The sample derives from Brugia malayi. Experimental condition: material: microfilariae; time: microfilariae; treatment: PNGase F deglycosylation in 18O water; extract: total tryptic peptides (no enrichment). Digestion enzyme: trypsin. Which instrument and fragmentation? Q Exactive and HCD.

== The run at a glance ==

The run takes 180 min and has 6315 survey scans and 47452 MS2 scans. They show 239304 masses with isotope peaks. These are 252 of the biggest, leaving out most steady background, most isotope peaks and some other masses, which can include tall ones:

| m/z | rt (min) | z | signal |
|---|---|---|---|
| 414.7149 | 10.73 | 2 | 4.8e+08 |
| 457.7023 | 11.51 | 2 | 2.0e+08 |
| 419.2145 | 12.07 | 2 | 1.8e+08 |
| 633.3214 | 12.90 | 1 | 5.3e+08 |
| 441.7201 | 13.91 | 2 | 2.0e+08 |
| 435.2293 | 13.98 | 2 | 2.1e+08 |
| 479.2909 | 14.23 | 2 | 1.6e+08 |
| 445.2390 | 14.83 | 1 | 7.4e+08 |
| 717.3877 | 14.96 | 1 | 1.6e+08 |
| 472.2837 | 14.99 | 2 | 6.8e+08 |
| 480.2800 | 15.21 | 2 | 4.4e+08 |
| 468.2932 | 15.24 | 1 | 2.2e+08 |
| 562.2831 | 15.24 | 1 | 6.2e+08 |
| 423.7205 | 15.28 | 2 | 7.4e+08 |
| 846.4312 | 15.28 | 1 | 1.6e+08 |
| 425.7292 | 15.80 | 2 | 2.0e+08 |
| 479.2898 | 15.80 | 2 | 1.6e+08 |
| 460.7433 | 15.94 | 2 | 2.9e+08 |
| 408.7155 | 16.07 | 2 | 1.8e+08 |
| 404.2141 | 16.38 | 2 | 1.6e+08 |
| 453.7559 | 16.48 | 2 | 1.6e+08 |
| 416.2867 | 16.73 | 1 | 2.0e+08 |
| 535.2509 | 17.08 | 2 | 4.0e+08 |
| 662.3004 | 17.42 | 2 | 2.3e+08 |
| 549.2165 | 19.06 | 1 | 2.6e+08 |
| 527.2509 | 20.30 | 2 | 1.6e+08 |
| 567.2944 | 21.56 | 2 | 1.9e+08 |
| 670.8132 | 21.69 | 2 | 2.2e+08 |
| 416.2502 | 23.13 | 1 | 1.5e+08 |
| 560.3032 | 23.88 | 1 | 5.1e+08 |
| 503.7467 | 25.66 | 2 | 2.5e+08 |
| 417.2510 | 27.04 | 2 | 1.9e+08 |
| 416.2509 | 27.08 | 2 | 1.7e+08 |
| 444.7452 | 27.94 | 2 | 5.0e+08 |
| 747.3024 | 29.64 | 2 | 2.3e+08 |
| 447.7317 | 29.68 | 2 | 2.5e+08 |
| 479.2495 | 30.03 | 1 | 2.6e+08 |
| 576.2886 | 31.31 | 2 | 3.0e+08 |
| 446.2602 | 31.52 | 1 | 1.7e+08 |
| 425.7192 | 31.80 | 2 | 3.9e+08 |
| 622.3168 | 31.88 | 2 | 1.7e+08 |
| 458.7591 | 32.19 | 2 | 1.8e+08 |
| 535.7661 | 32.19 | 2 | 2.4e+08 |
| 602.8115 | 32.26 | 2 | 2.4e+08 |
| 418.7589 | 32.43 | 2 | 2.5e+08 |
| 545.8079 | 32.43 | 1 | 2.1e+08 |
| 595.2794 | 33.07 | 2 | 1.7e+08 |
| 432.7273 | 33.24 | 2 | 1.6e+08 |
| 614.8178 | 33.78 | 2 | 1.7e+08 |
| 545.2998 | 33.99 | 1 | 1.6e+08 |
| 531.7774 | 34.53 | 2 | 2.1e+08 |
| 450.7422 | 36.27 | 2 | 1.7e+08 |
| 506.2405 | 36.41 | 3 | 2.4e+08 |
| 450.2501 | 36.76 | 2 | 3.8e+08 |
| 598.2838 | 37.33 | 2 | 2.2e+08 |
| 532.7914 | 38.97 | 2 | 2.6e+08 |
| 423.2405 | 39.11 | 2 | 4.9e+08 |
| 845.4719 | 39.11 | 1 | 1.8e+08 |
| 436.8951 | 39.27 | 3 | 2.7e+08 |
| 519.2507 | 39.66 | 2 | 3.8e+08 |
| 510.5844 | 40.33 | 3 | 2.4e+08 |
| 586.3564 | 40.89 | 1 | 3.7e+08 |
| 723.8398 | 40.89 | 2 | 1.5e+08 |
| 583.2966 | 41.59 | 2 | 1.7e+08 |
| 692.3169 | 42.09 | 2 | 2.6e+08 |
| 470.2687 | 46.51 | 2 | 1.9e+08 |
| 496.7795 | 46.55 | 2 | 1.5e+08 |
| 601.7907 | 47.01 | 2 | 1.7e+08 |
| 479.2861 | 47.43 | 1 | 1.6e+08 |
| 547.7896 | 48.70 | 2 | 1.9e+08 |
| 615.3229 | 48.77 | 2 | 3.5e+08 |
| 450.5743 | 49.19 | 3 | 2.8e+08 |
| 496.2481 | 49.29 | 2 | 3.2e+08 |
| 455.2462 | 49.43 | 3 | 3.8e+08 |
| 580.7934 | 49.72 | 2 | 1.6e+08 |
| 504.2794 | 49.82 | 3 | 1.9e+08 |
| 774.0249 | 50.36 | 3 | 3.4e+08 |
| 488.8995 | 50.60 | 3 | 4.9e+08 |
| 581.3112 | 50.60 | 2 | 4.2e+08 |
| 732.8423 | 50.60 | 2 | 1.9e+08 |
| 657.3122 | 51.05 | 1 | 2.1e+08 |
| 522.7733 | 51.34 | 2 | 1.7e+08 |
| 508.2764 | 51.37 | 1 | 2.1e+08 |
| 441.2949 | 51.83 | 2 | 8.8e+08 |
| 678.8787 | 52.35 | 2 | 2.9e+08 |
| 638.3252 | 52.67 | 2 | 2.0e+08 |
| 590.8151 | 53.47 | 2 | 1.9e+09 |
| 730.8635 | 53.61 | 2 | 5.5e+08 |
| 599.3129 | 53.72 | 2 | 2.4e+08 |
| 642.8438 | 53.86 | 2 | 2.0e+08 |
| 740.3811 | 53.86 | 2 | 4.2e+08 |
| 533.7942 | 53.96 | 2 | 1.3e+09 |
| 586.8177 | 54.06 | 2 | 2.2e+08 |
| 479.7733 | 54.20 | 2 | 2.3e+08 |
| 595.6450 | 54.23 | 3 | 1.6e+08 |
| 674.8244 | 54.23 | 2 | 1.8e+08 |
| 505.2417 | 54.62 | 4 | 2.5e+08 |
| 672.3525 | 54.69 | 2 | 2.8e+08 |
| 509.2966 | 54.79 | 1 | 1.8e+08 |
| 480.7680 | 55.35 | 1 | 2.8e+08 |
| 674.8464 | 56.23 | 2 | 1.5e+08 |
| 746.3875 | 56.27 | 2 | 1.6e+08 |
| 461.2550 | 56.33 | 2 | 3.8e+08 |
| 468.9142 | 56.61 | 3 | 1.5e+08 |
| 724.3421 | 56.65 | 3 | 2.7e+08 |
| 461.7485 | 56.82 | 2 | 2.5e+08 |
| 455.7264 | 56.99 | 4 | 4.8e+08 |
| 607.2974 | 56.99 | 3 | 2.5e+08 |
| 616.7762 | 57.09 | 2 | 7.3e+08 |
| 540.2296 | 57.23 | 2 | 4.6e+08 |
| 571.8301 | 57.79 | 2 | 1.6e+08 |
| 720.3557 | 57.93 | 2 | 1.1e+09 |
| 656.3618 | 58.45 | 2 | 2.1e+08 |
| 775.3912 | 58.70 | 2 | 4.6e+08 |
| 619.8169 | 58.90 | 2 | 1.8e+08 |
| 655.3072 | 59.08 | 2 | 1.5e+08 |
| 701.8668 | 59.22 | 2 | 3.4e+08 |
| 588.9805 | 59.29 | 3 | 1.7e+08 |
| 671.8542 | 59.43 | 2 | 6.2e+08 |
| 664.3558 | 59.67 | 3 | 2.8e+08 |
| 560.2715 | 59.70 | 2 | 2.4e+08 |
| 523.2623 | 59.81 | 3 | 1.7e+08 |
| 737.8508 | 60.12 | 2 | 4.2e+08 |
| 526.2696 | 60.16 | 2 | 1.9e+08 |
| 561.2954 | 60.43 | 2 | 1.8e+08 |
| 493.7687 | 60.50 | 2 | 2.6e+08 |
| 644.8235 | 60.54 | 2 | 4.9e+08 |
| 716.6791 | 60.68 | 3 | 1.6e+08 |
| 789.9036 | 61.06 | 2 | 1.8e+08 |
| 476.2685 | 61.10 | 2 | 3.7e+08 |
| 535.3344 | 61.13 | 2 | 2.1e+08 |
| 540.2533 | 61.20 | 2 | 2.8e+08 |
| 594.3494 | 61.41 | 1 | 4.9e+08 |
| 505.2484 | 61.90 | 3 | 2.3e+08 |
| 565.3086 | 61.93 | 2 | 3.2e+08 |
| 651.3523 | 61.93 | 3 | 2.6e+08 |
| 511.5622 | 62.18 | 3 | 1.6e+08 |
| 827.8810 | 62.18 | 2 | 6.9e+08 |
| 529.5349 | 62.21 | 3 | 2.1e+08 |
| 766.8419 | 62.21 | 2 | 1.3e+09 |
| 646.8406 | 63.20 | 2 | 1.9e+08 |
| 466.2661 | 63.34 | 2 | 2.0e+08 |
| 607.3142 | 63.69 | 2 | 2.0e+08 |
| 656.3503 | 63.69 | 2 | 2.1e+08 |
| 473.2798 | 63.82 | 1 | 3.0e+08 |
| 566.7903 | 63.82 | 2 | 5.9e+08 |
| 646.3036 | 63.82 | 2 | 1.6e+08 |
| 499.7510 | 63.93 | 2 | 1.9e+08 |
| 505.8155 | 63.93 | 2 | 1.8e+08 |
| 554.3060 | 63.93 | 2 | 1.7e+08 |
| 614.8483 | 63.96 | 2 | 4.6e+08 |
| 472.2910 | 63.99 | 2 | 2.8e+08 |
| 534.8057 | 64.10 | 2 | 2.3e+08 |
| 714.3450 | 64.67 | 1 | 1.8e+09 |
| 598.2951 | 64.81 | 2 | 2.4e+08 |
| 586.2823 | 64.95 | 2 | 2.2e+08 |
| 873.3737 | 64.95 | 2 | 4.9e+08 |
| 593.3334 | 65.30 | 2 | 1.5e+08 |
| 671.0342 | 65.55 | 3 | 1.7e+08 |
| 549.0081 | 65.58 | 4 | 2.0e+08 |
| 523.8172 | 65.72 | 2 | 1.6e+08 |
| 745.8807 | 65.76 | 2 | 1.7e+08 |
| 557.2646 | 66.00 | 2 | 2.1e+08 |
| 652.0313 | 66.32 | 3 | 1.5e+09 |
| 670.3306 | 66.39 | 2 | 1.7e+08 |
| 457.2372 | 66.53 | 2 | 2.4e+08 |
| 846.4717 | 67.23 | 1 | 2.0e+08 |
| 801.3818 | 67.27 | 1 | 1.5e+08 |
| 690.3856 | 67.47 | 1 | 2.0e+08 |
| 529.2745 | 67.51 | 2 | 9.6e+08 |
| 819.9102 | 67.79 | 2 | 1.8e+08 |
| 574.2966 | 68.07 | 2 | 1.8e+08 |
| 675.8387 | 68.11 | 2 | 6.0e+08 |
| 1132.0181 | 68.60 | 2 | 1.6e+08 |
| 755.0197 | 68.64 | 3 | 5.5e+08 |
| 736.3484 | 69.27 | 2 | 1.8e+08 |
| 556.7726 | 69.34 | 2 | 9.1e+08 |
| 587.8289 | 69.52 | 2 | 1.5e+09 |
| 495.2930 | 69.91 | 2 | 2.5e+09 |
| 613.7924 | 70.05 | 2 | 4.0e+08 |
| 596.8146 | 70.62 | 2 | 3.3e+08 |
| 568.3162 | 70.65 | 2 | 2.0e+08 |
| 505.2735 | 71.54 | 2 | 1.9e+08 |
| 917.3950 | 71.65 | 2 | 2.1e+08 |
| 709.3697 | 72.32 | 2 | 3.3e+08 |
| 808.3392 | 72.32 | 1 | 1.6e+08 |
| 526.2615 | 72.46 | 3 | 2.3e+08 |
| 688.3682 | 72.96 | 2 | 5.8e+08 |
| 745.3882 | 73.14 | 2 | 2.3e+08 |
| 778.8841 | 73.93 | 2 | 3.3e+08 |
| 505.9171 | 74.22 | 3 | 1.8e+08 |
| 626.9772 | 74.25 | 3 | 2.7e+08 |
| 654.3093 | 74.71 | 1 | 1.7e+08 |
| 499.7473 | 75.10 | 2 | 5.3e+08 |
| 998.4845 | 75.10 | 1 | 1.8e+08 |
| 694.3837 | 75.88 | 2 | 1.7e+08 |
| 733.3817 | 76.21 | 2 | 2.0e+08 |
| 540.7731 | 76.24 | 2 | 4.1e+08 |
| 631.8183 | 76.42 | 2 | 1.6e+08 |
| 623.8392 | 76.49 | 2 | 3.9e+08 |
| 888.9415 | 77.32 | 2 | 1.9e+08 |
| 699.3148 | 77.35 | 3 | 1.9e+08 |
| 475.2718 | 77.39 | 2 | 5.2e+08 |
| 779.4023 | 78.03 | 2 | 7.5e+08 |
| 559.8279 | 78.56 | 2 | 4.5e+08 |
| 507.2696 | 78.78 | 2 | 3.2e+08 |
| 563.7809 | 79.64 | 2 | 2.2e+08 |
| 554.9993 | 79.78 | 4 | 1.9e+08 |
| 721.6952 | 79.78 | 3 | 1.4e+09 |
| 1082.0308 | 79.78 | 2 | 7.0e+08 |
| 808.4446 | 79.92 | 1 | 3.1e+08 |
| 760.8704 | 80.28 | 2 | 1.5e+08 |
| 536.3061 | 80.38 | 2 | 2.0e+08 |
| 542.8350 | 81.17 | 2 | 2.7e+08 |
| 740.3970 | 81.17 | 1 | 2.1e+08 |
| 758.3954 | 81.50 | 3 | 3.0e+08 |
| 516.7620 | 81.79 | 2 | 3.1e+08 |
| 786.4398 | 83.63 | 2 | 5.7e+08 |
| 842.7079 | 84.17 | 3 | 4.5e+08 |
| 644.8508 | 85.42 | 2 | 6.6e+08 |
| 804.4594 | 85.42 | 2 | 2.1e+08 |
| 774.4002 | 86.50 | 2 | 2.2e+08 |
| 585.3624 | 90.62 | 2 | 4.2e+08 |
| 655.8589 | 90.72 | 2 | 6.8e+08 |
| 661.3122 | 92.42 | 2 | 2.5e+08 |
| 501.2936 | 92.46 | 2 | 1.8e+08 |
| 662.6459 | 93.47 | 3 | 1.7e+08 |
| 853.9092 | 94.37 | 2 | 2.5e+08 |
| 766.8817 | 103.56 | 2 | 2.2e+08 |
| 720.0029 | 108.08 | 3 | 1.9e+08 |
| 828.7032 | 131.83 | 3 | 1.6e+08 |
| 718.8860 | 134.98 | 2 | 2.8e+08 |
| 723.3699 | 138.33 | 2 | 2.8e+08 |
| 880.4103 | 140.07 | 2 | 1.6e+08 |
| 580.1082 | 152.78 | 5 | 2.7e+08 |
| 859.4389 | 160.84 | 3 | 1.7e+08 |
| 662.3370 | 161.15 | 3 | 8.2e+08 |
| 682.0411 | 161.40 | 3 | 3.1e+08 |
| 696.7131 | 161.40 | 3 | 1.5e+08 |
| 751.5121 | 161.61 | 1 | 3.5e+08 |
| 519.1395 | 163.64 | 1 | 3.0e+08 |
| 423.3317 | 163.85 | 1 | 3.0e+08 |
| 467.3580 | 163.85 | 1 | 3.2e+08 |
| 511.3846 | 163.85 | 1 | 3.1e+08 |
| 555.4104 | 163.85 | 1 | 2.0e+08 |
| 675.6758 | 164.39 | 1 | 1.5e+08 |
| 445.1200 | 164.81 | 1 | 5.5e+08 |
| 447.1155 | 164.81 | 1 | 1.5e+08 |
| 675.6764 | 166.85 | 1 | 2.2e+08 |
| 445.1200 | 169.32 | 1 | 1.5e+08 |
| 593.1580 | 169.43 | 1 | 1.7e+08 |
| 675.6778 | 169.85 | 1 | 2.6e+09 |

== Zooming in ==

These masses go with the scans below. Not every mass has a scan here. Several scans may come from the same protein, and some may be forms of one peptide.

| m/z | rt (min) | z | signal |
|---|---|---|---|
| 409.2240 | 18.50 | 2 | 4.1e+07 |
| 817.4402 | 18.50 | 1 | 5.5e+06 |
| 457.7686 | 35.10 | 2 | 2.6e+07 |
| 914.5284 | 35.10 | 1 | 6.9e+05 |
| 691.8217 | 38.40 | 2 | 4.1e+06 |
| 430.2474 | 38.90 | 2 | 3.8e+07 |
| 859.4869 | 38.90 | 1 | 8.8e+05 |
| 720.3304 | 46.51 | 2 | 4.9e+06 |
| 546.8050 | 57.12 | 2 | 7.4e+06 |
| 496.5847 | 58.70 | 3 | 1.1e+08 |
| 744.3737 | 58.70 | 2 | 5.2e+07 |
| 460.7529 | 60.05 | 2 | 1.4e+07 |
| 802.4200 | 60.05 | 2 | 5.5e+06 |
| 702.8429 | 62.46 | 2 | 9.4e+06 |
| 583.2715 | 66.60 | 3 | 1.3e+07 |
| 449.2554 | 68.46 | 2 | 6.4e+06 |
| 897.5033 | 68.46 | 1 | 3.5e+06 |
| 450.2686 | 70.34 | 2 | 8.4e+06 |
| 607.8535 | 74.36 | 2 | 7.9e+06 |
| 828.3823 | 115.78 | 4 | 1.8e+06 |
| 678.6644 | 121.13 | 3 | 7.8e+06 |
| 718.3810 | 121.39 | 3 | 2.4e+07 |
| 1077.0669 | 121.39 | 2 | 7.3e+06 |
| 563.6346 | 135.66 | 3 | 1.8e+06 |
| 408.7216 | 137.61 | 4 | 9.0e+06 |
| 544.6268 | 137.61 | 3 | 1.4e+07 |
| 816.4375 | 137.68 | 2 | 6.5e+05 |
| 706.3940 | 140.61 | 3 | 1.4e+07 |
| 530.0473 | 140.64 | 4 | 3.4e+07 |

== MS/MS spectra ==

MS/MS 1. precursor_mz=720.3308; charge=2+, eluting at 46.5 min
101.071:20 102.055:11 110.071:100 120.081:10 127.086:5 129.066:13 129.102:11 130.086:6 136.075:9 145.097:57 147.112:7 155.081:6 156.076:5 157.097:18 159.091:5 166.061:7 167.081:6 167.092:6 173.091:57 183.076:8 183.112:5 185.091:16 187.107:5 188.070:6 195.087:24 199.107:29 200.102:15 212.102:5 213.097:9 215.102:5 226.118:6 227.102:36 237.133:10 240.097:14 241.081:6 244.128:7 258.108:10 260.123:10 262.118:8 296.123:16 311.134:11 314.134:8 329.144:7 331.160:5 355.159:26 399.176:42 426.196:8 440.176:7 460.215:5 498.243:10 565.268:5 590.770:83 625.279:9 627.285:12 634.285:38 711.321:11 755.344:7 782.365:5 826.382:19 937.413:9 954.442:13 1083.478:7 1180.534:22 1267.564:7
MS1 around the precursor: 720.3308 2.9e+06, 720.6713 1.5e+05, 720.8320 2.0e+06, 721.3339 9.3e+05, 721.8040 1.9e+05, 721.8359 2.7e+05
Interpreted peaks: 101.07 immonium Q, 102.06 immonium E, 110.07 immonium H, 145.10 a2, 155.08 b2-H2O, 157.10 internal SP-CO, 159.09 immonium W, 167.08 internal SP-H2O, 167.09 internal HG-CO, 173.09 b2, 185.09 internal SP, 195.09 internal HG, 199.11 internal PE-CO, 200.10 internal QA, 227.10 internal PE, 237.13 internal VH, 240.10 internal EQ-H2O, 258.11 internal EQ, 260.12 b3, 262.12 y2, 296.12 internal SPE-H2O, 311.13 internal EQA-H2O, 314.13 internal SPE, 329.14 internal EQA, 355.16 internal PEQ, 399.18 y3, 426.20 internal PEQA, 498.24 y4, 590.77 y10^2+, 625.28 y11-H2O^2+, 627.29 y5, 634.29 y11^2+, 711.32 precursor-H2O^2+, 755.34 y6, 826.38 y7, 937.41 y8-NH3, 954.44 y8, 1083.48 y9, 1180.53 y10, 1267.56 y11
ID: TASPEQAQEVHGW
Confidence in the match: 99%
Protein: Triosephosphate isomerase (bma-tpi-1, A0A0J9YA50)

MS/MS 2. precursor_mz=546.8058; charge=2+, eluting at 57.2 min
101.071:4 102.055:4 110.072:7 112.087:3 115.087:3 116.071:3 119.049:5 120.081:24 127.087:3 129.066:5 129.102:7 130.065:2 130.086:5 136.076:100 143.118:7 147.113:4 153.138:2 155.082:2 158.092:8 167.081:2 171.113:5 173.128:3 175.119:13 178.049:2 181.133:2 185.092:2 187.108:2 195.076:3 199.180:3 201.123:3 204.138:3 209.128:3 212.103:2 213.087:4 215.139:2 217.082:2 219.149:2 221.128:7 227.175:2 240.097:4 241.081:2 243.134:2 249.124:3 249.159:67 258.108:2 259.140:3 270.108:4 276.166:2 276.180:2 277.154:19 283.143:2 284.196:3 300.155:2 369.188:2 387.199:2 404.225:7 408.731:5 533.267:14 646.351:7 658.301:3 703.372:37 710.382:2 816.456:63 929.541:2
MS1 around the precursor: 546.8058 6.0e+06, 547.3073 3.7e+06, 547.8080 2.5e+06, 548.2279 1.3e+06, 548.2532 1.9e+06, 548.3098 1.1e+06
Interpreted peaks: 101.07 immonium Q, 102.06 immonium E, 112.09 immonium R-NH3, 136.08 immonium Y, 143.12 internal LG-CO, 158.09 y1-NH3, 171.11 internal LG, 175.12 y1, 199.18 internal IL-CO, 215.14 internal IE-CO, 227.18 internal IL, 240.10 internal EQ-H2O, 243.13 internal IE, 249.16 a2, 258.11 internal EQ, 276.17 y2, 277.15 b2, 284.20 internal ILG, 300.16 internal GIE, 387.20 y3-NH3, 404.23 y3, 408.73 y7^2+, 533.27 y4, 646.35 y5, 703.37 y6, 816.46 y7, 929.54 y8
ID: YILGIEQTR
Confidence in the match: 99%
Protein: Mitochondrial 2-oxoglutarate/malate carrier protein (bma-misc-1, A0A0H5SJP7)

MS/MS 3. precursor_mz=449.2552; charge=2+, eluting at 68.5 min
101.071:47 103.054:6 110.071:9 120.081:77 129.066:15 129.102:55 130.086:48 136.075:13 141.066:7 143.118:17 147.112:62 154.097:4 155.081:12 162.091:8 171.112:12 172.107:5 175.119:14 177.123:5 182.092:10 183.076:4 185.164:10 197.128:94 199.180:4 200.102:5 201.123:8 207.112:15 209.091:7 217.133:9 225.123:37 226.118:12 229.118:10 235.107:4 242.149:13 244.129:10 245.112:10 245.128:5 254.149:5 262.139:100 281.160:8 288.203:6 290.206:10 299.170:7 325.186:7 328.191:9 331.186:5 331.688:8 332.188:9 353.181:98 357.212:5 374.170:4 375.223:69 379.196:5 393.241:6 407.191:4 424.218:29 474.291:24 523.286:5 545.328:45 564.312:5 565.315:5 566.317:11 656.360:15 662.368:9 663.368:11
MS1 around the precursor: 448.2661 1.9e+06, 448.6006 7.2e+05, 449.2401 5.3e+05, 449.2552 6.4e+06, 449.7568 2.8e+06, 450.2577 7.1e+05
Interpreted peaks: 101.07 immonium Q, 129.10 y1-H2O, 130.09 y1-NH3, 143.12 internal AV-CO, 147.11 y1, 171.11 internal AV, 172.11 internal QA-CO, 197.13 a2, 200.10 internal QA, 201.12 internal ID-CO, 207.11 b2-H2O, 225.12 b2, 229.12 internal ID, 242.15 internal LQ, 244.13 y2-H2O, 245.11 y2-NH3, 262.14 y2, 299.17 internal QAV, 325.19 a3, 328.19 y6-H2O^2+, 353.18 b3, 357.21 y3-H2O, 375.22 y3, 407.19 b4-NH3, 424.22 b4, 474.29 y4, 523.29 b5, 545.33 y5, 656.36 y6-NH3
ID: [-17.0265]-QLQAVIDK
Confidence in the match: 99%
Protein: Triosephosphate isomerase (bma-tpi-1, A0A0J9YA50)

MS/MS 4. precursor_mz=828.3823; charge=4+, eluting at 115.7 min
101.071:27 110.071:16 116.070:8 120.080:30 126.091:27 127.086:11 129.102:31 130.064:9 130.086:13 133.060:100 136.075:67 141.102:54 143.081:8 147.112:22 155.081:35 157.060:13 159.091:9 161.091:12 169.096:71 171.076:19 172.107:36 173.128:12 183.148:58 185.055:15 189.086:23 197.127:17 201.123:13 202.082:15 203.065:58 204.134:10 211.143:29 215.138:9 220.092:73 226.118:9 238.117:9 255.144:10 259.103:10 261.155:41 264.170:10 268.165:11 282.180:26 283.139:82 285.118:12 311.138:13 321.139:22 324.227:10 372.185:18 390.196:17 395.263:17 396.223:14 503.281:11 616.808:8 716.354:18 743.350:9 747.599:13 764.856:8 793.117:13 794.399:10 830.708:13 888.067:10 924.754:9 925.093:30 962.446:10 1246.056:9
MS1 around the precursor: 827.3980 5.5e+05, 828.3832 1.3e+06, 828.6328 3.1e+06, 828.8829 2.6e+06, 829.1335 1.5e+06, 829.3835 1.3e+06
Interpreted peaks: none made
ID: no confident match

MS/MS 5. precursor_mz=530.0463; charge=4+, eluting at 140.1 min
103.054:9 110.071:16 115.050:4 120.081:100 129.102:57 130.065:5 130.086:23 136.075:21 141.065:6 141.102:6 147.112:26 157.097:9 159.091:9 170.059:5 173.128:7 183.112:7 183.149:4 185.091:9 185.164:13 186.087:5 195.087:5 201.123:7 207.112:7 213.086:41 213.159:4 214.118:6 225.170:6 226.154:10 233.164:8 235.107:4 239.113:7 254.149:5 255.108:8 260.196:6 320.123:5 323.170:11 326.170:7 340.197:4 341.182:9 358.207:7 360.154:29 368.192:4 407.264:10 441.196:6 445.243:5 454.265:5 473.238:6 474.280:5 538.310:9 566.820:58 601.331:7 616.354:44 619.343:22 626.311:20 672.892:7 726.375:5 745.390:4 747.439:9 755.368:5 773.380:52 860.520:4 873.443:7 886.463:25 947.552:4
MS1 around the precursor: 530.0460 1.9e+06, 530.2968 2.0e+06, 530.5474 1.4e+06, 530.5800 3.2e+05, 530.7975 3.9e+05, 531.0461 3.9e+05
Interpreted peaks: 115.05 internal GG, 120.08 immonium F, 129.10 y1-H2O, 130.09 y1-NH3, 147.11 y1, 157.10 internal VG, 173.13 internal SL-CO, 183.11 internal SL-H2O, 185.09 internal PD-CO, 185.16 internal LV-CO, 186.09 internal GGA, 201.12 internal SL, 213.09 internal PD, 213.16 internal LV, 214.12 internal VGG, 226.15 b2, 260.20 y2, 320.12 internal DGF, 323.17 b3-H2O, 326.17 internal PDI, 341.18 b3, 360.15 internal PDF, 407.26 y3, 441.20 internal PDID, 454.27 b4, 473.24 internal PDFI, 474.28 y8^2+, 538.31 y10^2+, 566.82 y11^2+, 601.33 y5-H2O, 616.35 y12^2+, 619.34 y5, 626.31 b6, 672.89 y13^2+, 745.39 a7, 747.44 y6, 755.37 b7-H2O, 773.38 b7, 860.52 y7, 886.46 b8, 947.55 y8
ID: KPDIDGFLVGGASLKPDFIK
Confidence in the match: 99%
Protein: Triosephosphate isomerase (bma-tpi-1, A0A0J9YA50)

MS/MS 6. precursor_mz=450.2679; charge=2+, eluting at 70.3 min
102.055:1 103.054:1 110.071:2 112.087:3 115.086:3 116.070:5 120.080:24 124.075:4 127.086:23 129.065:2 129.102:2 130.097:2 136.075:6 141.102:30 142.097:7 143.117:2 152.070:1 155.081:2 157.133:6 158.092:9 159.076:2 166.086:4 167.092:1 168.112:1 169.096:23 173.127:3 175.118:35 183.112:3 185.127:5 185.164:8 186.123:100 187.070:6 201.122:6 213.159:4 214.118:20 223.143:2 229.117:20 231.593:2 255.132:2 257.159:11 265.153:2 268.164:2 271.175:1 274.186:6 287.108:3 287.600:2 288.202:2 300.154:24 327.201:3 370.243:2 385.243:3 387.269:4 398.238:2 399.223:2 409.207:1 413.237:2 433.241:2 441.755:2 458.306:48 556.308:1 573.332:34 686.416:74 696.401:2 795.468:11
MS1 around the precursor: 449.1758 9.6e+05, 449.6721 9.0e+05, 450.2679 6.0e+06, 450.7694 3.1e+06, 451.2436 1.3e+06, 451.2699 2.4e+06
Interpreted peaks: 112.09 immonium R-NH3, 157.13 internal AL-CO, 158.09 y1-NH3, 159.08 internal DA-CO, 175.12 y1, 185.13 internal AL, 185.16 internal VL-CO, 186.12 a2, 187.07 internal DA, 201.12 internal LD-CO, 213.16 internal VL, 214.12 b2, 229.12 internal LD, 257.16 y2-NH3, 274.19 y2, 300.15 internal LDA, 327.20 b3, 370.24 y3-NH3, 387.27 y3, 399.22 internal VLDA, 413.24 internal LDAL, 441.76 precursor-NH3^2+, 458.31 y4, 556.31 y5-NH3, 573.33 y5, 686.42 y6
ID: NVLDALVR
Confidence in the match: 99%
Protein: Mitochondrial 2-oxoglutarate/malate carrier protein (bma-misc-1, A0A0H5SJP7)

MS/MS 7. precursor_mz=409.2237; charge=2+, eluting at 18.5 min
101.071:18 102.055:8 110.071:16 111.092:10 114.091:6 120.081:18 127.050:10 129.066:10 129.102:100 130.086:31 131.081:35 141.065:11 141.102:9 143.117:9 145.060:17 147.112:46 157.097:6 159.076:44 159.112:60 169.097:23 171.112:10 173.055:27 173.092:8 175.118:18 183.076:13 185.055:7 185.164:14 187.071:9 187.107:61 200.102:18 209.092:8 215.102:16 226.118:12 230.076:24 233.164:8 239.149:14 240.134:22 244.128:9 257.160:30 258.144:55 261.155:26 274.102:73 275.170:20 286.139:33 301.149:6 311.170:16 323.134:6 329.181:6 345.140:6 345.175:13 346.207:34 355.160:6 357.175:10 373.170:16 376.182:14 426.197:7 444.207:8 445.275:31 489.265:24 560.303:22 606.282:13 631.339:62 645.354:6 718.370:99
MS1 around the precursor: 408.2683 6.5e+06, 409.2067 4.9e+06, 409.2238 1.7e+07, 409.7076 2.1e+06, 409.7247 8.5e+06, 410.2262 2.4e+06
Interpreted peaks: 101.07 immonium Q, 129.10 y1-H2O, 130.09 y1-NH3, 131.08 internal SA-CO, 141.07 internal SA-H2O, 143.12 internal VA-CO, 147.11 y1, 159.08 internal SA, 159.11 a2, 169.10 b2-H2O, 171.11 internal VA, 187.07 internal AD, 187.11 b2, 200.10 internal AQ, 215.10 internal DV, 240.13 b3-H2O, 257.16 y2-H2O, 258.14 b3, 274.10 internal SAD, 275.17 y2, 286.14 internal ADV, 329.18 y3-NH3, 345.18 a4, 346.21 y3, 355.16 b4-H2O, 357.18 internal ADVA, 373.17 b4, 445.28 y4, 560.30 y5, 631.34 y6, 718.37 y7
ID: VSADVAQK
Confidence in the match: 99%
Protein: Triosephosphate isomerase (bma-tpi-1, A0A0J9YA50)

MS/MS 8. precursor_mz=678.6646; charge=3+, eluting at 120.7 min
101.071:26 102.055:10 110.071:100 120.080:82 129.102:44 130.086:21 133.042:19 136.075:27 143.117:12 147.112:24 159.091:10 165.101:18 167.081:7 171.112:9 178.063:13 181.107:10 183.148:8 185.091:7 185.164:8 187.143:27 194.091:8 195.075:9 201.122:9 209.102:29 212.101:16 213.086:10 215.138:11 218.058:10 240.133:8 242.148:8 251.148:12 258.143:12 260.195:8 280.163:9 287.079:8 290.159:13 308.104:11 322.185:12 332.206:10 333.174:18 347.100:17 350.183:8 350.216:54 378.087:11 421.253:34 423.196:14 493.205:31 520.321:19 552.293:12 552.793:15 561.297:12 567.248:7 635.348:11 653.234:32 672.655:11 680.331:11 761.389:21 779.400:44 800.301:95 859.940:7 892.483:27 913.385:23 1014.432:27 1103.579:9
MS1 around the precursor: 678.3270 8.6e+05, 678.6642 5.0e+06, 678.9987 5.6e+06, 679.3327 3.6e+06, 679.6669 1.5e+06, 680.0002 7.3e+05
Interpreted peaks: 101.07 immonium Q, 102.06 immonium E, 110.07 immonium H, 120.08 immonium F, 129.10 y1-H2O, 130.09 y1-NH3, 133.04 immonium C(cam), 143.12 internal AV-CO, 147.11 y1, 171.11 internal AV, 181.11 internal HA-CO, 185.16 a2, 187.14 internal TI-CO, 209.10 internal HA, 215.14 internal TI, 218.06 internal C[+57.0215]G, 242.15 internal LQ, 251.15 internal LH, 258.14 y2-H2O, 308.10 internal FC[+57.0215], 322.19 internal LHA, 332.21 b3-H2O, 333.17 y3, 347.10 internal C[+57.0215]GE, 350.22 b3, 378.09 internal C[+57.0215]C[+57.0215]G, 421.25 b4, 423.20 internal HAVD, 493.21 y4, 520.32 b5, 552.29 b11-H2O^2+, 552.79 b11-H2O^2+ M+1, 561.30 b11^2+, 635.35 b6, 653.23 y5, 672.66 precursor-H2O^3+, 761.39 b8-H2O, 779.40 b8, 800.30 y6, 892.48 b9, 913.39 y7, 1014.43 y8, 1103.58 b11-H2O
ID: VLHAVDSGLQTIFC[+57.0215]C[+57.0215]GEK
Confidence in the match: 99%
Protein: Triosephosphate isomerase (bma-tpi-1, A0A0J9YA50)

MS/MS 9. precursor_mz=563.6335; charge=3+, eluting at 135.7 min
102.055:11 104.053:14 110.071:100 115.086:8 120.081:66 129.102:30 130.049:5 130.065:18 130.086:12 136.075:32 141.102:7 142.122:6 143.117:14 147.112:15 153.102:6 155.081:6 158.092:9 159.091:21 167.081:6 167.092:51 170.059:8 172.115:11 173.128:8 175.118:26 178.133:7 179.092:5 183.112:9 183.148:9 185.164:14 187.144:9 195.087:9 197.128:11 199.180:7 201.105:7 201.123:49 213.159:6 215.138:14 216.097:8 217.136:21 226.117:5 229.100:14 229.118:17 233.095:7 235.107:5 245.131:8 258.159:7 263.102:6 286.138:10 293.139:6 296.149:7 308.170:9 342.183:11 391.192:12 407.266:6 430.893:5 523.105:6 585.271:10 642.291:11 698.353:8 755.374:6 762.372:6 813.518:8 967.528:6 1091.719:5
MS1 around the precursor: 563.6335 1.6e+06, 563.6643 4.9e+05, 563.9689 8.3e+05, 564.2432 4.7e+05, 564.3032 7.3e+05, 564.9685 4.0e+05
Interpreted peaks: 102.06 immonium E, 110.07 immonium H, 158.09 y1-NH3, 159.09 immonium W, 175.12 y1, 201.12 a2, 229.12 b2, 286.14 b3, 293.14 y4^2+, 308.17 internal GLH, 391.19 y3, 585.27 y4, 642.29 y5, 755.37 y6, 967.53 y8
ID: DLGLHWVILGH[+57.0215]SER
Confidence in the match: 75%
Protein: Triosephosphate isomerase (bma-tpi-1, A0A0J9YA50), if the peptide is right

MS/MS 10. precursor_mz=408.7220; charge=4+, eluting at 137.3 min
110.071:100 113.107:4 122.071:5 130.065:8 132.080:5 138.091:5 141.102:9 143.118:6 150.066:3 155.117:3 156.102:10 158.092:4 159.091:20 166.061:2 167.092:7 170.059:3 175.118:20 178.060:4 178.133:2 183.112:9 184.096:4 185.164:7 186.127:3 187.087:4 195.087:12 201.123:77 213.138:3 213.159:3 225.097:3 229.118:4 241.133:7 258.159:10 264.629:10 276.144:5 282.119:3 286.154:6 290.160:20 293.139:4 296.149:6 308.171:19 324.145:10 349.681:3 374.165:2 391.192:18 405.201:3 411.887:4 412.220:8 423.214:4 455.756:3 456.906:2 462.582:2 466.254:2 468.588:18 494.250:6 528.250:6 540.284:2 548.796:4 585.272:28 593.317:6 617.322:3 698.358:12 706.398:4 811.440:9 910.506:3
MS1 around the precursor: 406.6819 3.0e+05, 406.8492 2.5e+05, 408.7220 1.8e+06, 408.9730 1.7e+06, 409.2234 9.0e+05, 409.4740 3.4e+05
Interpreted peaks: 110.07 immonium H, 158.09 y1-NH3, 159.09 immonium W, 167.09 internal GH-CO, 175.12 y1, 185.16 internal VI-CO, 195.09 internal GH, 201.12 a2, 213.16 internal VI, 225.10 internal HS, 229.12 b2, 258.16 internal WV-CO, 264.63 y4^2+, 282.12 internal GHS, 286.15 internal WV, 293.14 y5^2+, 296.15 internal HW-CO, 308.17 internal GLH, 324.15 internal HW, 349.68 y6^2+, 374.17 y3-NH3, 391.19 y3, 411.89 y10^3+, 423.21 internal HWV, 455.76 y8^2+, 468.59 y12^3+, 494.25 internal GLHW, 528.25 y4, 540.28 y9-NH3^2+, 548.80 y9^2+, 585.27 y5, 617.32 y10^2+, 698.36 y6, 811.44 y7, 910.51 y8
ID: DLGLHWVILGHSER
Confidence in the match: 99%
Protein: Triosephosphate isomerase (bma-tpi-1, A0A0J9YA50)

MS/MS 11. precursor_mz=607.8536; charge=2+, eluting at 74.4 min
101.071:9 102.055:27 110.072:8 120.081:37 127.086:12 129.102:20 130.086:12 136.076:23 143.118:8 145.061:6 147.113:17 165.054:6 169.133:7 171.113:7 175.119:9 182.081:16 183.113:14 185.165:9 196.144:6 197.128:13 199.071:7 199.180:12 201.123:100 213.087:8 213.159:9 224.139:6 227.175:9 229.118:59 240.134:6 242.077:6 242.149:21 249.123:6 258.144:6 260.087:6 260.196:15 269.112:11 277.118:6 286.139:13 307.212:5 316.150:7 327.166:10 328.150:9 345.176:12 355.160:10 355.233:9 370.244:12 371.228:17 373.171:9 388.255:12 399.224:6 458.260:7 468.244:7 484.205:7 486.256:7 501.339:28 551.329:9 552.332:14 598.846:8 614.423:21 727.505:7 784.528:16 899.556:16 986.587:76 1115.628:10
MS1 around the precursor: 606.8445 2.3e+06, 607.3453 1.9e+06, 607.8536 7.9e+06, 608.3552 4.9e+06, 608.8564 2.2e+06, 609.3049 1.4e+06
Interpreted peaks: 101.07 immonium Q, 102.06 immonium E, 129.10 y1-H2O, 130.09 y1-NH3, 143.12 internal GL-CO, 147.11 y1, 171.11 internal GL, 199.18 internal LI-CO, 201.12 a2, 227.18 internal LI, 229.12 b2, 242.08 internal SN[+0.9840]G-H2O, 242.15 internal LQ, 260.09 internal SN[+0.9840]G, 260.20 y2, 286.14 internal N[+0.9840]GL, 316.15 b3, 355.23 internal ILQ, 370.24 y3-H2O, 371.23 y3-NH3, 373.17 internal SN[+0.9840]GL, 388.26 y3, 399.22 internal N[+0.9840]GLI, 501.34 y4, 598.85 precursor-H2O^2+, 614.42 y5, 727.51 y6, 784.53 y7, 899.56 y8, 986.59 y9, 1115.63 y10
ID: VESN[+0.9840]GLILQLK
Confidence in the match: 99%
Protein: BMA-CHP-1, isoform b (Bma-chp-1, A0A0K0JRP1)

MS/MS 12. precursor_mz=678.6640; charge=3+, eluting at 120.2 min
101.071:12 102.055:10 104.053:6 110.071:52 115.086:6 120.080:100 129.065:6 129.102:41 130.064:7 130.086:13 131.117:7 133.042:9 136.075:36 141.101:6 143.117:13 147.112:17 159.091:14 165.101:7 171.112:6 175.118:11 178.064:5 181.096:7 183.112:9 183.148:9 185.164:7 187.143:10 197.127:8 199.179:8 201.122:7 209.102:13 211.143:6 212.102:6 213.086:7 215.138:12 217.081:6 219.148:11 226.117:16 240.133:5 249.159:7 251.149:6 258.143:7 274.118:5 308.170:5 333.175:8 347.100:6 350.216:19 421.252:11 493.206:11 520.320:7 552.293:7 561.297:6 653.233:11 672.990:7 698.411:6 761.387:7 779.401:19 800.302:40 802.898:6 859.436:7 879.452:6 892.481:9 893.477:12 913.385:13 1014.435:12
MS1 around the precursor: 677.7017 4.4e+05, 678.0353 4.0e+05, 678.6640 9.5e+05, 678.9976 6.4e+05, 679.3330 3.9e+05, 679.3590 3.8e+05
Same precursor as scan 8. Shared peaks include that scan's b11^2+, y1, y3, y4, y5, y6, y7 and y8.
Interpreted peaks: 101.07 immonium Q, 102.06 immonium E, 110.07 immonium H, 120.08 immonium F, 129.10 y1-H2O, 130.09 y1-NH3, 133.04 immonium C(cam), 143.12 internal AV-CO, 147.11 y1, 171.11 internal AV, 185.16 a2, 187.14 internal TI-CO, 197.13 internal TI-H2O, 209.10 internal HA, 215.14 internal TI, 251.15 internal LH, 258.14 y2-H2O, 308.17 internal HAV, 333.18 y3, 347.10 internal C[+57.0215]GE, 350.22 b3, 421.25 b4, 493.21 y4, 520.32 b5, 552.29 b11-H2O^2+, 561.30 b11^2+, 653.23 y5, 672.99 precursor-NH3^3+, 761.39 b8-H2O, 779.40 b8, 800.30 y6, 892.48 b9, 913.39 y7, 1014.44 y8
ID: VLHAVDSGLQTIFC[+57.0215]C[+57.0215]GEK
Confidence in the match: 99%
Protein: Triosephosphate isomerase (bma-tpi-1, A0A0J9YA50)

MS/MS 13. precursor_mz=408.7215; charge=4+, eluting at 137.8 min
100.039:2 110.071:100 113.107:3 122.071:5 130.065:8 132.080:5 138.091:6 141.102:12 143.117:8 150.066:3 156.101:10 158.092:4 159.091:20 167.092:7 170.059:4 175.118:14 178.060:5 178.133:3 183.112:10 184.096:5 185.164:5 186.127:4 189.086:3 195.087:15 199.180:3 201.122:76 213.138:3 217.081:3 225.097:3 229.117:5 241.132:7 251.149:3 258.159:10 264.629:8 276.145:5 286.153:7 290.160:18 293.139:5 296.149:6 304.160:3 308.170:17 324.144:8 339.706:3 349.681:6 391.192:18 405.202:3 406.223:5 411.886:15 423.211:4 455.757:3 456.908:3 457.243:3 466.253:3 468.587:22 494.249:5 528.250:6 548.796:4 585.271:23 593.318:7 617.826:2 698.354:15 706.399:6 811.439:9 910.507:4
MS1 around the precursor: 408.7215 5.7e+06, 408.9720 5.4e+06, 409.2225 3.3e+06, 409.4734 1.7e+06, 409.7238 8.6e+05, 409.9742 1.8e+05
Same precursor as scan 10. Recurring here: that scan's y6, y6^2+, y7, y8, y8^2+, y9^2+, y10^3+ and y12^3+.
Interpreted peaks: 110.07 immonium H, 158.09 y1-NH3, 159.09 immonium W, 167.09 internal GH-CO, 175.12 y1, 189.09 internal SE-CO, 195.09 internal GH, 201.12 a2, 217.08 internal SE, 225.10 internal HS, 229.12 b2, 251.15 internal LH, 264.63 y4^2+, 286.15 y2-H2O, 293.14 y5^2+, 296.15 internal HW-CO, 304.16 y2, 308.17 internal GLH, 324.14 internal HW, 349.68 y6^2+, 391.19 y3, 406.22 y7^2+, 411.89 y10^3+, 423.21 internal HWV, 455.76 y8^2+, 468.59 y12^3+, 494.25 internal GLHW, 528.25 y4, 548.80 y9^2+, 585.27 y5, 698.35 y6, 811.44 y7, 910.51 y8
ID: DLGLHWVILGHSER
Confidence in the match: 99%
Protein: Triosephosphate isomerase (bma-tpi-1, A0A0J9YA50)

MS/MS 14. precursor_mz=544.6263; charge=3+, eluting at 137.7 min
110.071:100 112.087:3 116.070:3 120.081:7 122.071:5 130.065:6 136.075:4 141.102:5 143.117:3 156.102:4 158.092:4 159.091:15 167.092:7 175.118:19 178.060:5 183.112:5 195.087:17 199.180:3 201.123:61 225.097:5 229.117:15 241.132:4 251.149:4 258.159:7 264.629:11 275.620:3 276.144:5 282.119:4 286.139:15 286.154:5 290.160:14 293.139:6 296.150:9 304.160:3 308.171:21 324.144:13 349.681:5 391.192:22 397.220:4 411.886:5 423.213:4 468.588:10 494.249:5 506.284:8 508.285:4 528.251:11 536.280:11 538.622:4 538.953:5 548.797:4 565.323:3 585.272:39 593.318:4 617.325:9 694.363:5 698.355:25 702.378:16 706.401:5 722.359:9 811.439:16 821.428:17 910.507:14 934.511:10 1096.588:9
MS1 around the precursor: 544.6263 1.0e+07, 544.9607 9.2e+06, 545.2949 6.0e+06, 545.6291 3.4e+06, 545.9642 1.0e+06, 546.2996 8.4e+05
The same neutral mass as scan 13, in a different charge state and at about the same time. Recurring here: that scan's y5, y5^2+, y6, y6^2+, y7, y8, y9^2+ and y12^3+.
Interpreted peaks: 110.07 immonium H, 112.09 immonium R-NH3, 158.09 y1-NH3, 159.09 immonium W, 167.09 internal GH-CO, 175.12 y1, 195.09 internal GH, 201.12 a2, 225.10 internal HS, 229.12 b2, 251.15 internal LH, 258.16 internal WV-CO, 264.63 y4^2+, 282.12 internal GHS, 286.14 b3, 286.15 internal WV, 293.14 y5^2+, 296.15 internal HW-CO, 304.16 y2, 308.17 internal GLH, 324.14 internal HW, 349.68 y6^2+, 391.19 y3, 397.22 y7-H2O^2+, 423.21 internal HWV, 468.59 y12^3+, 494.25 internal GLHW, 506.28 y13^3+, 508.29 a5, 528.25 y4, 536.28 b5, 538.62 precursor-H2O^3+, 538.95 precursor-NH3^3+, 548.80 y9^2+, 585.27 y5, 617.33 y10^2+, 694.36 a6, 698.36 y6, 702.38 y12^2+, 722.36 b6, 811.44 y7, 821.43 b7, 910.51 y8, 934.51 b8, 1096.59 y9
ID: DLGLHWVILGHSER
Confidence in the match: 99%
Protein: Triosephosphate isomerase (bma-tpi-1, A0A0J9YA50)

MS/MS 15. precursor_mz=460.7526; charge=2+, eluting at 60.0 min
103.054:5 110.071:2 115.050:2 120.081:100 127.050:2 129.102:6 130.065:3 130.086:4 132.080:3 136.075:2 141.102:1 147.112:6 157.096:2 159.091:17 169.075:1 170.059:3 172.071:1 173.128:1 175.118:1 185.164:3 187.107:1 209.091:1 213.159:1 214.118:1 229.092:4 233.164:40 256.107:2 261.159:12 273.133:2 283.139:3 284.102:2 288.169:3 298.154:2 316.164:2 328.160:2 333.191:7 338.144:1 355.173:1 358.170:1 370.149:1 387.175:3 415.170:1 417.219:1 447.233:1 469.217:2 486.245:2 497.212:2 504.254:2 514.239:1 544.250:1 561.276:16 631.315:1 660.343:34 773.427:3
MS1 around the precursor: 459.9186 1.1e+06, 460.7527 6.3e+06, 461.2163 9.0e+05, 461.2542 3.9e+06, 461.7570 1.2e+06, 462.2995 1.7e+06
Interpreted peaks: 115.05 internal GG, 120.08 immonium F, 129.10 y1-H2O, 130.09 y1-NH3, 147.11 y1, 157.10 internal VG, 159.09 immonium W, 172.07 internal GN, 185.16 internal LV-CO, 213.16 internal LV, 214.12 internal VGG, 229.09 internal GGN, 233.16 a2, 261.16 b2, 316.16 y2-NH3, 328.16 internal VGGN, 333.19 y2, 415.17 internal GGNW, 447.23 y3, 486.25 y4-H2O, 504.25 y4, 544.25 y5-NH3, 561.28 y5, 660.34 y6, 773.43 y7
ID: FLVGGNWK
Confidence in the match: 99%
Protein: Triosephosphate isomerase (bma-tpi-1, A0A0J9YA50)

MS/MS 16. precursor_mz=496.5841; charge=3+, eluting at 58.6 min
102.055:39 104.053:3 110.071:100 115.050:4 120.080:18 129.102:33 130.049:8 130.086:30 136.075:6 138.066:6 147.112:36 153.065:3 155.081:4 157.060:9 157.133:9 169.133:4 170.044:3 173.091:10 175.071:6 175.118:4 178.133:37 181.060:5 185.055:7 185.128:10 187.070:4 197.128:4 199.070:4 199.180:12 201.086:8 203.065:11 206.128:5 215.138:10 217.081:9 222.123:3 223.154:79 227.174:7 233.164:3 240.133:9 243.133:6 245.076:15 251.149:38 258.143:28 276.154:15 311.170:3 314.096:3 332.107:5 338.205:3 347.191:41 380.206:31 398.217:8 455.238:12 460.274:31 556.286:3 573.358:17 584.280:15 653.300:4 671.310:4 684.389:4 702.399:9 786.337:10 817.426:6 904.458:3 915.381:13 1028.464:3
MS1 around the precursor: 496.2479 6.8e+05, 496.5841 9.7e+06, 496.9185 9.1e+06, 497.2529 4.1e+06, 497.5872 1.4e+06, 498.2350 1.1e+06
Interpreted peaks: 102.06 immonium E, 110.07 immonium H, 120.08 immonium F, 129.10 y1-H2O, 130.09 y1-NH3, 147.11 y1, 157.13 internal IA-CO, 173.09 internal AE-CO, 175.07 internal SD-CO, 185.06 internal SD-H2O, 185.13 internal IA, 187.07 internal GE, 199.07 internal ES-H2O, 199.18 internal LI-CO, 201.09 internal AE, 203.07 internal SD, 215.14 internal EL-CO, 217.08 internal ES, 223.15 a2, 227.17 internal LI, 243.13 internal EL, 245.08 internal DE, 251.15 b2, 258.14 y2-H2O, 276.15 y2, 314.10 internal ESD-H2O, 332.11 internal ESD, 347.19 y3, 380.21 b3-H2O, 398.22 b3, 455.24 b4, 460.27 y4, 556.29 a5, 573.36 y5, 584.28 b5, 653.30 b6-H2O, 671.31 b6, 684.39 y6-H2O, 702.40 y6, 786.34 b7, 817.43 y7, 904.46 y8, 915.38 b8, 1028.46 b9
ID: HIFGESDELIAEK
Confidence in the match: 99%
Protein: Triosephosphate isomerase (bma-tpi-1, A0A0J9YA50)

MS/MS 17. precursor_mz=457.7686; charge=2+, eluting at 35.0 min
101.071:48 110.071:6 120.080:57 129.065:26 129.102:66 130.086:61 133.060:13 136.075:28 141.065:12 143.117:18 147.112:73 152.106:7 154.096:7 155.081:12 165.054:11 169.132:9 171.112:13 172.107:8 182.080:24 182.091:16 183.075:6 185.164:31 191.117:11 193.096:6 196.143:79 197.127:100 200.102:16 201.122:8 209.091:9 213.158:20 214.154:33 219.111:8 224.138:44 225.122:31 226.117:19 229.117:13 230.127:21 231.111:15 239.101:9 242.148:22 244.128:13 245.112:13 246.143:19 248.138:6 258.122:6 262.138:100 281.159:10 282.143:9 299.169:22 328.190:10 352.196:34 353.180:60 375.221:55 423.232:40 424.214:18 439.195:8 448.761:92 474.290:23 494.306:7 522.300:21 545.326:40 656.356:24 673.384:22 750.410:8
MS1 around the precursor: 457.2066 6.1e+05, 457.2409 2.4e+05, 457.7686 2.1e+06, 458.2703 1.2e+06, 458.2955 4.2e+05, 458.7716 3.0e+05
Against scan 3, this peptide measures about 17.03 Da heavier. Shared peaks include scan 3's y1, y2, y3, y4 and y5. Moved by the same mass: scan 3's b2 to 242.15.
Interpreted peaks: 101.07 a1, 129.10 y1-H2O, 130.09 y1-NH3, 143.12 internal AV-CO, 147.11 y1, 171.11 internal AV, 172.11 internal QA-CO, 185.16 internal VI-CO, 200.10 internal QA, 201.12 internal ID-CO, 213.16 internal VI, 214.15 a2, 224.14 b2-H2O, 225.12 b2-NH3, 229.12 internal ID, 242.15 b2, 244.13 y2-H2O, 245.11 y2-NH3, 262.14 y2, 299.17 internal QAV, 328.19 y6-H2O^2+, 352.20 b3-H2O, 353.18 b3-NH3, 375.22 y3, 423.23 b4-H2O, 424.21 b4-NH3, 448.76 precursor-H2O^2+, 474.29 y4, 522.30 b5-H2O, 545.33 y5, 656.36 y6-NH3, 673.38 y6, 750.41 b7-H2O
ID: QLQAVIDK
Confidence in the match: 99%
Protein: Triosephosphate isomerase (bma-tpi-1, A0A0J9YA50)

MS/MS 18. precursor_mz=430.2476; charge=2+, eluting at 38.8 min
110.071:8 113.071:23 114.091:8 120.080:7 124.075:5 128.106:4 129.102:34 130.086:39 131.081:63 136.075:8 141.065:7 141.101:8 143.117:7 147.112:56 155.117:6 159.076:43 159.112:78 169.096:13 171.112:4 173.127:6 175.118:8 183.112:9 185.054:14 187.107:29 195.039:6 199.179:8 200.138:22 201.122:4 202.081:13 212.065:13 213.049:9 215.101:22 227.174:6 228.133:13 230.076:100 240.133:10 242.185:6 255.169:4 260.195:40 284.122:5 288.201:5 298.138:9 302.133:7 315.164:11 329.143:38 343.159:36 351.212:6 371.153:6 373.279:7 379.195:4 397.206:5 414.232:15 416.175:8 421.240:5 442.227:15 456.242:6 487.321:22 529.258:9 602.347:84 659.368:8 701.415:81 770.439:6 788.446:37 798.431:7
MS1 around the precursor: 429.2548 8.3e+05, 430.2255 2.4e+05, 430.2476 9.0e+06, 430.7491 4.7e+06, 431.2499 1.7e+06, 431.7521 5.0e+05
Interpreted peaks: 129.10 y1-H2O, 130.09 y1-NH3, 131.08 a2, 141.07 b2-H2O, 147.11 y1, 159.08 b2, 159.11 internal SV-CO, 169.10 internal SV-H2O, 187.11 internal SV, 199.18 internal II-CO, 200.14 internal NI-CO, 202.08 internal DN-CO, 215.10 internal VD, 227.17 internal II, 228.13 internal NI, 230.08 internal DN, 240.13 b3-H2O, 242.19 y2-H2O, 260.20 y2, 284.12 internal SVD-H2O, 302.13 internal SVD, 329.14 internal VDN, 343.16 internal DNI, 351.21 y6^2+, 373.28 y3, 416.18 internal SVDN, 421.24 precursor-H2O^2+, 442.23 internal VDNI, 456.24 internal DNII, 487.32 y4, 602.35 y5, 701.42 y6, 770.44 y7-H2O, 788.45 y7
ID: ASVDNIIK
Confidence in the match: 99%
Protein: Triosephosphate isomerase (bma-tpi-1, A0A0J9YA50)

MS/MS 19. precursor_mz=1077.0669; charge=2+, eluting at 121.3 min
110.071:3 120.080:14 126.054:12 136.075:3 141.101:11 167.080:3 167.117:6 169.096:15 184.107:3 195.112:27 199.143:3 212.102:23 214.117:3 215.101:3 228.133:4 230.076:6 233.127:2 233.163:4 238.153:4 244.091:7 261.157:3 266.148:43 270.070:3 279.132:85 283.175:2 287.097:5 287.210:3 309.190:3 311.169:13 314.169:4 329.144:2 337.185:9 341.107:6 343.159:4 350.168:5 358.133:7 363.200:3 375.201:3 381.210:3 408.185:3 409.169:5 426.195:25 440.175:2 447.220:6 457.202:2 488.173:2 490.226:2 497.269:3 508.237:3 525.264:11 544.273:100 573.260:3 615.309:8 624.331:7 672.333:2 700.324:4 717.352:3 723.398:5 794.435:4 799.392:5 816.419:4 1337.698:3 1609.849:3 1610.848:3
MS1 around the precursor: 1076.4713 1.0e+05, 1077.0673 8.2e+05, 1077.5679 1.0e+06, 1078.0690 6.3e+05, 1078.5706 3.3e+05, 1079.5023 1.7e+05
Interpreted peaks: 120.08 immonium F, 136.08 immonium Y, 141.10 internal AP-CO, 167.12 internal PP-CO, 169.10 internal AP, 184.11 internal PN-CO, 195.11 internal PP, 199.14 internal VV, 212.10 internal PN, 214.12 internal NV, 215.10 internal VD, 228.13 internal LN, 230.08 internal ND, 233.16 a2, 244.09 internal DGA, 261.16 b2, 266.15 internal APP, 279.13 y2, 287.10 internal NDG, 311.17 internal VPN, 314.17 internal VDV, 329.14 internal NVD, 337.19 internal APPA, 343.16 internal LND, 350.17 y3, 358.13 internal NDGA, 363.20 internal PPAP, 375.20 b3, 426.20 internal PNVD, 447.22 y4, 490.23 b4, 525.26 internal PNVDV, 544.27 y5, 615.31 y6, 624.33 internal PNVDVV, 700.32 b7-NH3, 717.35 b7, 799.39 b8-NH3, 816.42 b8, 1337.70 y13, 1609.85 b16, 1610.85 b16 M+1
ID: FLNDGAVVPNVDVVVAPPAPY
Confidence in the match: 99%
Protein: Triosephosphate isomerase (bma-tpi-1, A0A0J9YA50)

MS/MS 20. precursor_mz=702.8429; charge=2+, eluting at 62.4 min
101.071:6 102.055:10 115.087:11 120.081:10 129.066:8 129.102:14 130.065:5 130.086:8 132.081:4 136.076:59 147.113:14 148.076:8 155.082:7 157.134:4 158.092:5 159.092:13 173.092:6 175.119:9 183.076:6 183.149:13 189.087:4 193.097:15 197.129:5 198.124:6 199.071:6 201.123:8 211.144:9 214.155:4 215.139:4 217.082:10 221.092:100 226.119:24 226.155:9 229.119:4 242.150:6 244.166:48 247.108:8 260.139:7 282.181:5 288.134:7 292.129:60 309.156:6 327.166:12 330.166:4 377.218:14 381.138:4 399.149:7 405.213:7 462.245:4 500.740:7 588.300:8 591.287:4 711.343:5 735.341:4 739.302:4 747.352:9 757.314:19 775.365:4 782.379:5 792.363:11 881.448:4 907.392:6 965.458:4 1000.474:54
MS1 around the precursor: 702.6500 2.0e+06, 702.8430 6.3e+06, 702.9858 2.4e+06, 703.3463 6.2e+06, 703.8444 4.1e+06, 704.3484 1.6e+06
Interpreted peaks: none made
ID: none found

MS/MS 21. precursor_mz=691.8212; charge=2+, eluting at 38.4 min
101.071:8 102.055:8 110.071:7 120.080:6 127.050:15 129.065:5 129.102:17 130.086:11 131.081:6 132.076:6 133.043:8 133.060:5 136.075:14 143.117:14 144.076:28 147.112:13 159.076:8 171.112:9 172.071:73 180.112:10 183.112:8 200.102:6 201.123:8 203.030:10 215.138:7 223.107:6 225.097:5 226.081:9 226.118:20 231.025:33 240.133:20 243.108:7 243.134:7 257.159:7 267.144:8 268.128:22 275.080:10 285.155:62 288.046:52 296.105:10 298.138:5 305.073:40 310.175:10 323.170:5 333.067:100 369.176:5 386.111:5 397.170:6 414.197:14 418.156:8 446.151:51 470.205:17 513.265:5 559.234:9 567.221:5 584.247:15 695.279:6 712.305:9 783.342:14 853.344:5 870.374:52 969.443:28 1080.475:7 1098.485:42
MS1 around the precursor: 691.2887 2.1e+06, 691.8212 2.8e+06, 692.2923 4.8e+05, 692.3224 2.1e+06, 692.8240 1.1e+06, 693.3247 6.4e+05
Interpreted peaks: 101.07 immonium Q, 102.06 immonium E, 129.10 y1-H2O, 130.09 y1-NH3, 131.08 internal SA-CO, 133.04 immonium C(cam), 136.08 immonium Y, 143.12 internal GI-CO, 144.08 a2, 147.11 y1, 159.08 internal SA, 171.11 internal GI, 172.07 b2, 200.10 internal AQ, 215.14 internal IE-CO, 243.11 internal QN, 243.13 internal IE, 257.16 a3, 267.14 b3-H2O, 268.13 b3-NH3, 275.08 internal NC[+57.0215], 285.16 b3, 310.18 y2, 397.17 b4-NH3, 414.20 b4, 470.21 y3, 513.27 b5, 567.22 y4-NH3, 584.25 y4, 695.28 y5-NH3, 712.31 y5, 783.34 y6, 853.34 y7-NH3, 870.37 y7, 969.44 y8, 1080.48 y9-H2O, 1098.49 y9
ID: NGIEVSAQNC[+57.0215]YK
Confidence in the match: 99%
Protein: Triosephosphate isomerase (bma-tpi-1, A0A0J9YA50)

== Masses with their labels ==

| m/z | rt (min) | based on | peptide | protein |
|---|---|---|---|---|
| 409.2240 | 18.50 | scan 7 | VSADVAQK | bma-tpi-1 |
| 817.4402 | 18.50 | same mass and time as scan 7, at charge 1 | VSADVAQK | bma-tpi-1 |
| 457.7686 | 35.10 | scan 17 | QLQAVIDK | bma-tpi-1 |
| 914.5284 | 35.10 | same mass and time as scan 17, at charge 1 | QLQAVIDK | bma-tpi-1 |
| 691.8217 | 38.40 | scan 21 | NGIEVSAQNC[+57.0215]YK | bma-tpi-1 |
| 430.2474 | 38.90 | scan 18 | ASVDNIIK | bma-tpi-1 |
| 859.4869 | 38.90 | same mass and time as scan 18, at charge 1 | ASVDNIIK | bma-tpi-1 |
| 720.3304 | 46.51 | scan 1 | TASPEQAQEVHGW | bma-tpi-1 |
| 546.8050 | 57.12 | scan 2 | YILGIEQTR | bma-misc-1 |
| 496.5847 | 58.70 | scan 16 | HIFGESDELIAEK | bma-tpi-1 |
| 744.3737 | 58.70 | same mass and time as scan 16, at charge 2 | HIFGESDELIAEK | bma-tpi-1 |
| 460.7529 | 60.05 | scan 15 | FLVGGNWK | bma-tpi-1 |
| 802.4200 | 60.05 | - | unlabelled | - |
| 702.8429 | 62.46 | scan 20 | unlabelled | - |
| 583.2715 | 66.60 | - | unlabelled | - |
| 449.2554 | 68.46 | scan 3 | [-17.0265]-QLQAVIDK | bma-tpi-1 |
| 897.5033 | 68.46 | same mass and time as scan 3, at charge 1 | [-17.0265]-QLQAVIDK | bma-tpi-1 |
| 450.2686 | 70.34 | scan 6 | NVLDALVR | bma-misc-1 |
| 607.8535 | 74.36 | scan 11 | VESN[+0.9840]GLILQLK | Bma-chp-1 |
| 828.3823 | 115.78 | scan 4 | unlabelled | - |
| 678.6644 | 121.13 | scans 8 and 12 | VLHAVDSGLQTIFC[+57.0215]C[+57.0215]GEK | bma-tpi-1 |
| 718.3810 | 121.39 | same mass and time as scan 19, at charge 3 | FLNDGAVVPNVDVVVAPPAPY | bma-tpi-1 |
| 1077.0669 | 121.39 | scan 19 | FLNDGAVVPNVDVVVAPPAPY | bma-tpi-1 |
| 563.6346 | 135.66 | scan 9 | DLGLHWVILGH[+57.0215]SER (uncertain) | bma-tpi-1, if the peptide is right |
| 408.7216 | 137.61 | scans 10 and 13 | DLGLHWVILGHSER | bma-tpi-1 |
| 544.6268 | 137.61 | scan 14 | DLGLHWVILGHSER | bma-tpi-1 |
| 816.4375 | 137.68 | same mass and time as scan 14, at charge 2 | DLGLHWVILGHSER | bma-tpi-1 |
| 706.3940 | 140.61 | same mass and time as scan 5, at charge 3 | KPDIDGFLVGGASLKPDFIK | bma-tpi-1 |
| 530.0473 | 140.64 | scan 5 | KPDIDGFLVGGASLKPDFIK | bma-tpi-1 |

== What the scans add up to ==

- Scans 1, 3, 5, 7, 8, 10, 12, 13, 14, 15, 16, 17, 18, 19 and 21: 11 peptides of Triosephosphate isomerase (bma-tpi-1, A0A0J9YA50). These scans cover residues 5-12, 18-46, 56-67, 84-97, 99-129, 145-152, 174-186, 195-202 and 222-241 of its 247 residues. Scan 9 may belong here too.
- Scans 2 and 6: 2 peptides of Mitochondrial 2-oxoglutarate/malate carrier protein (bma-misc-1, A0A0H5SJP7). These scans cover residues 154-161 and 301-309 of its 312 residues.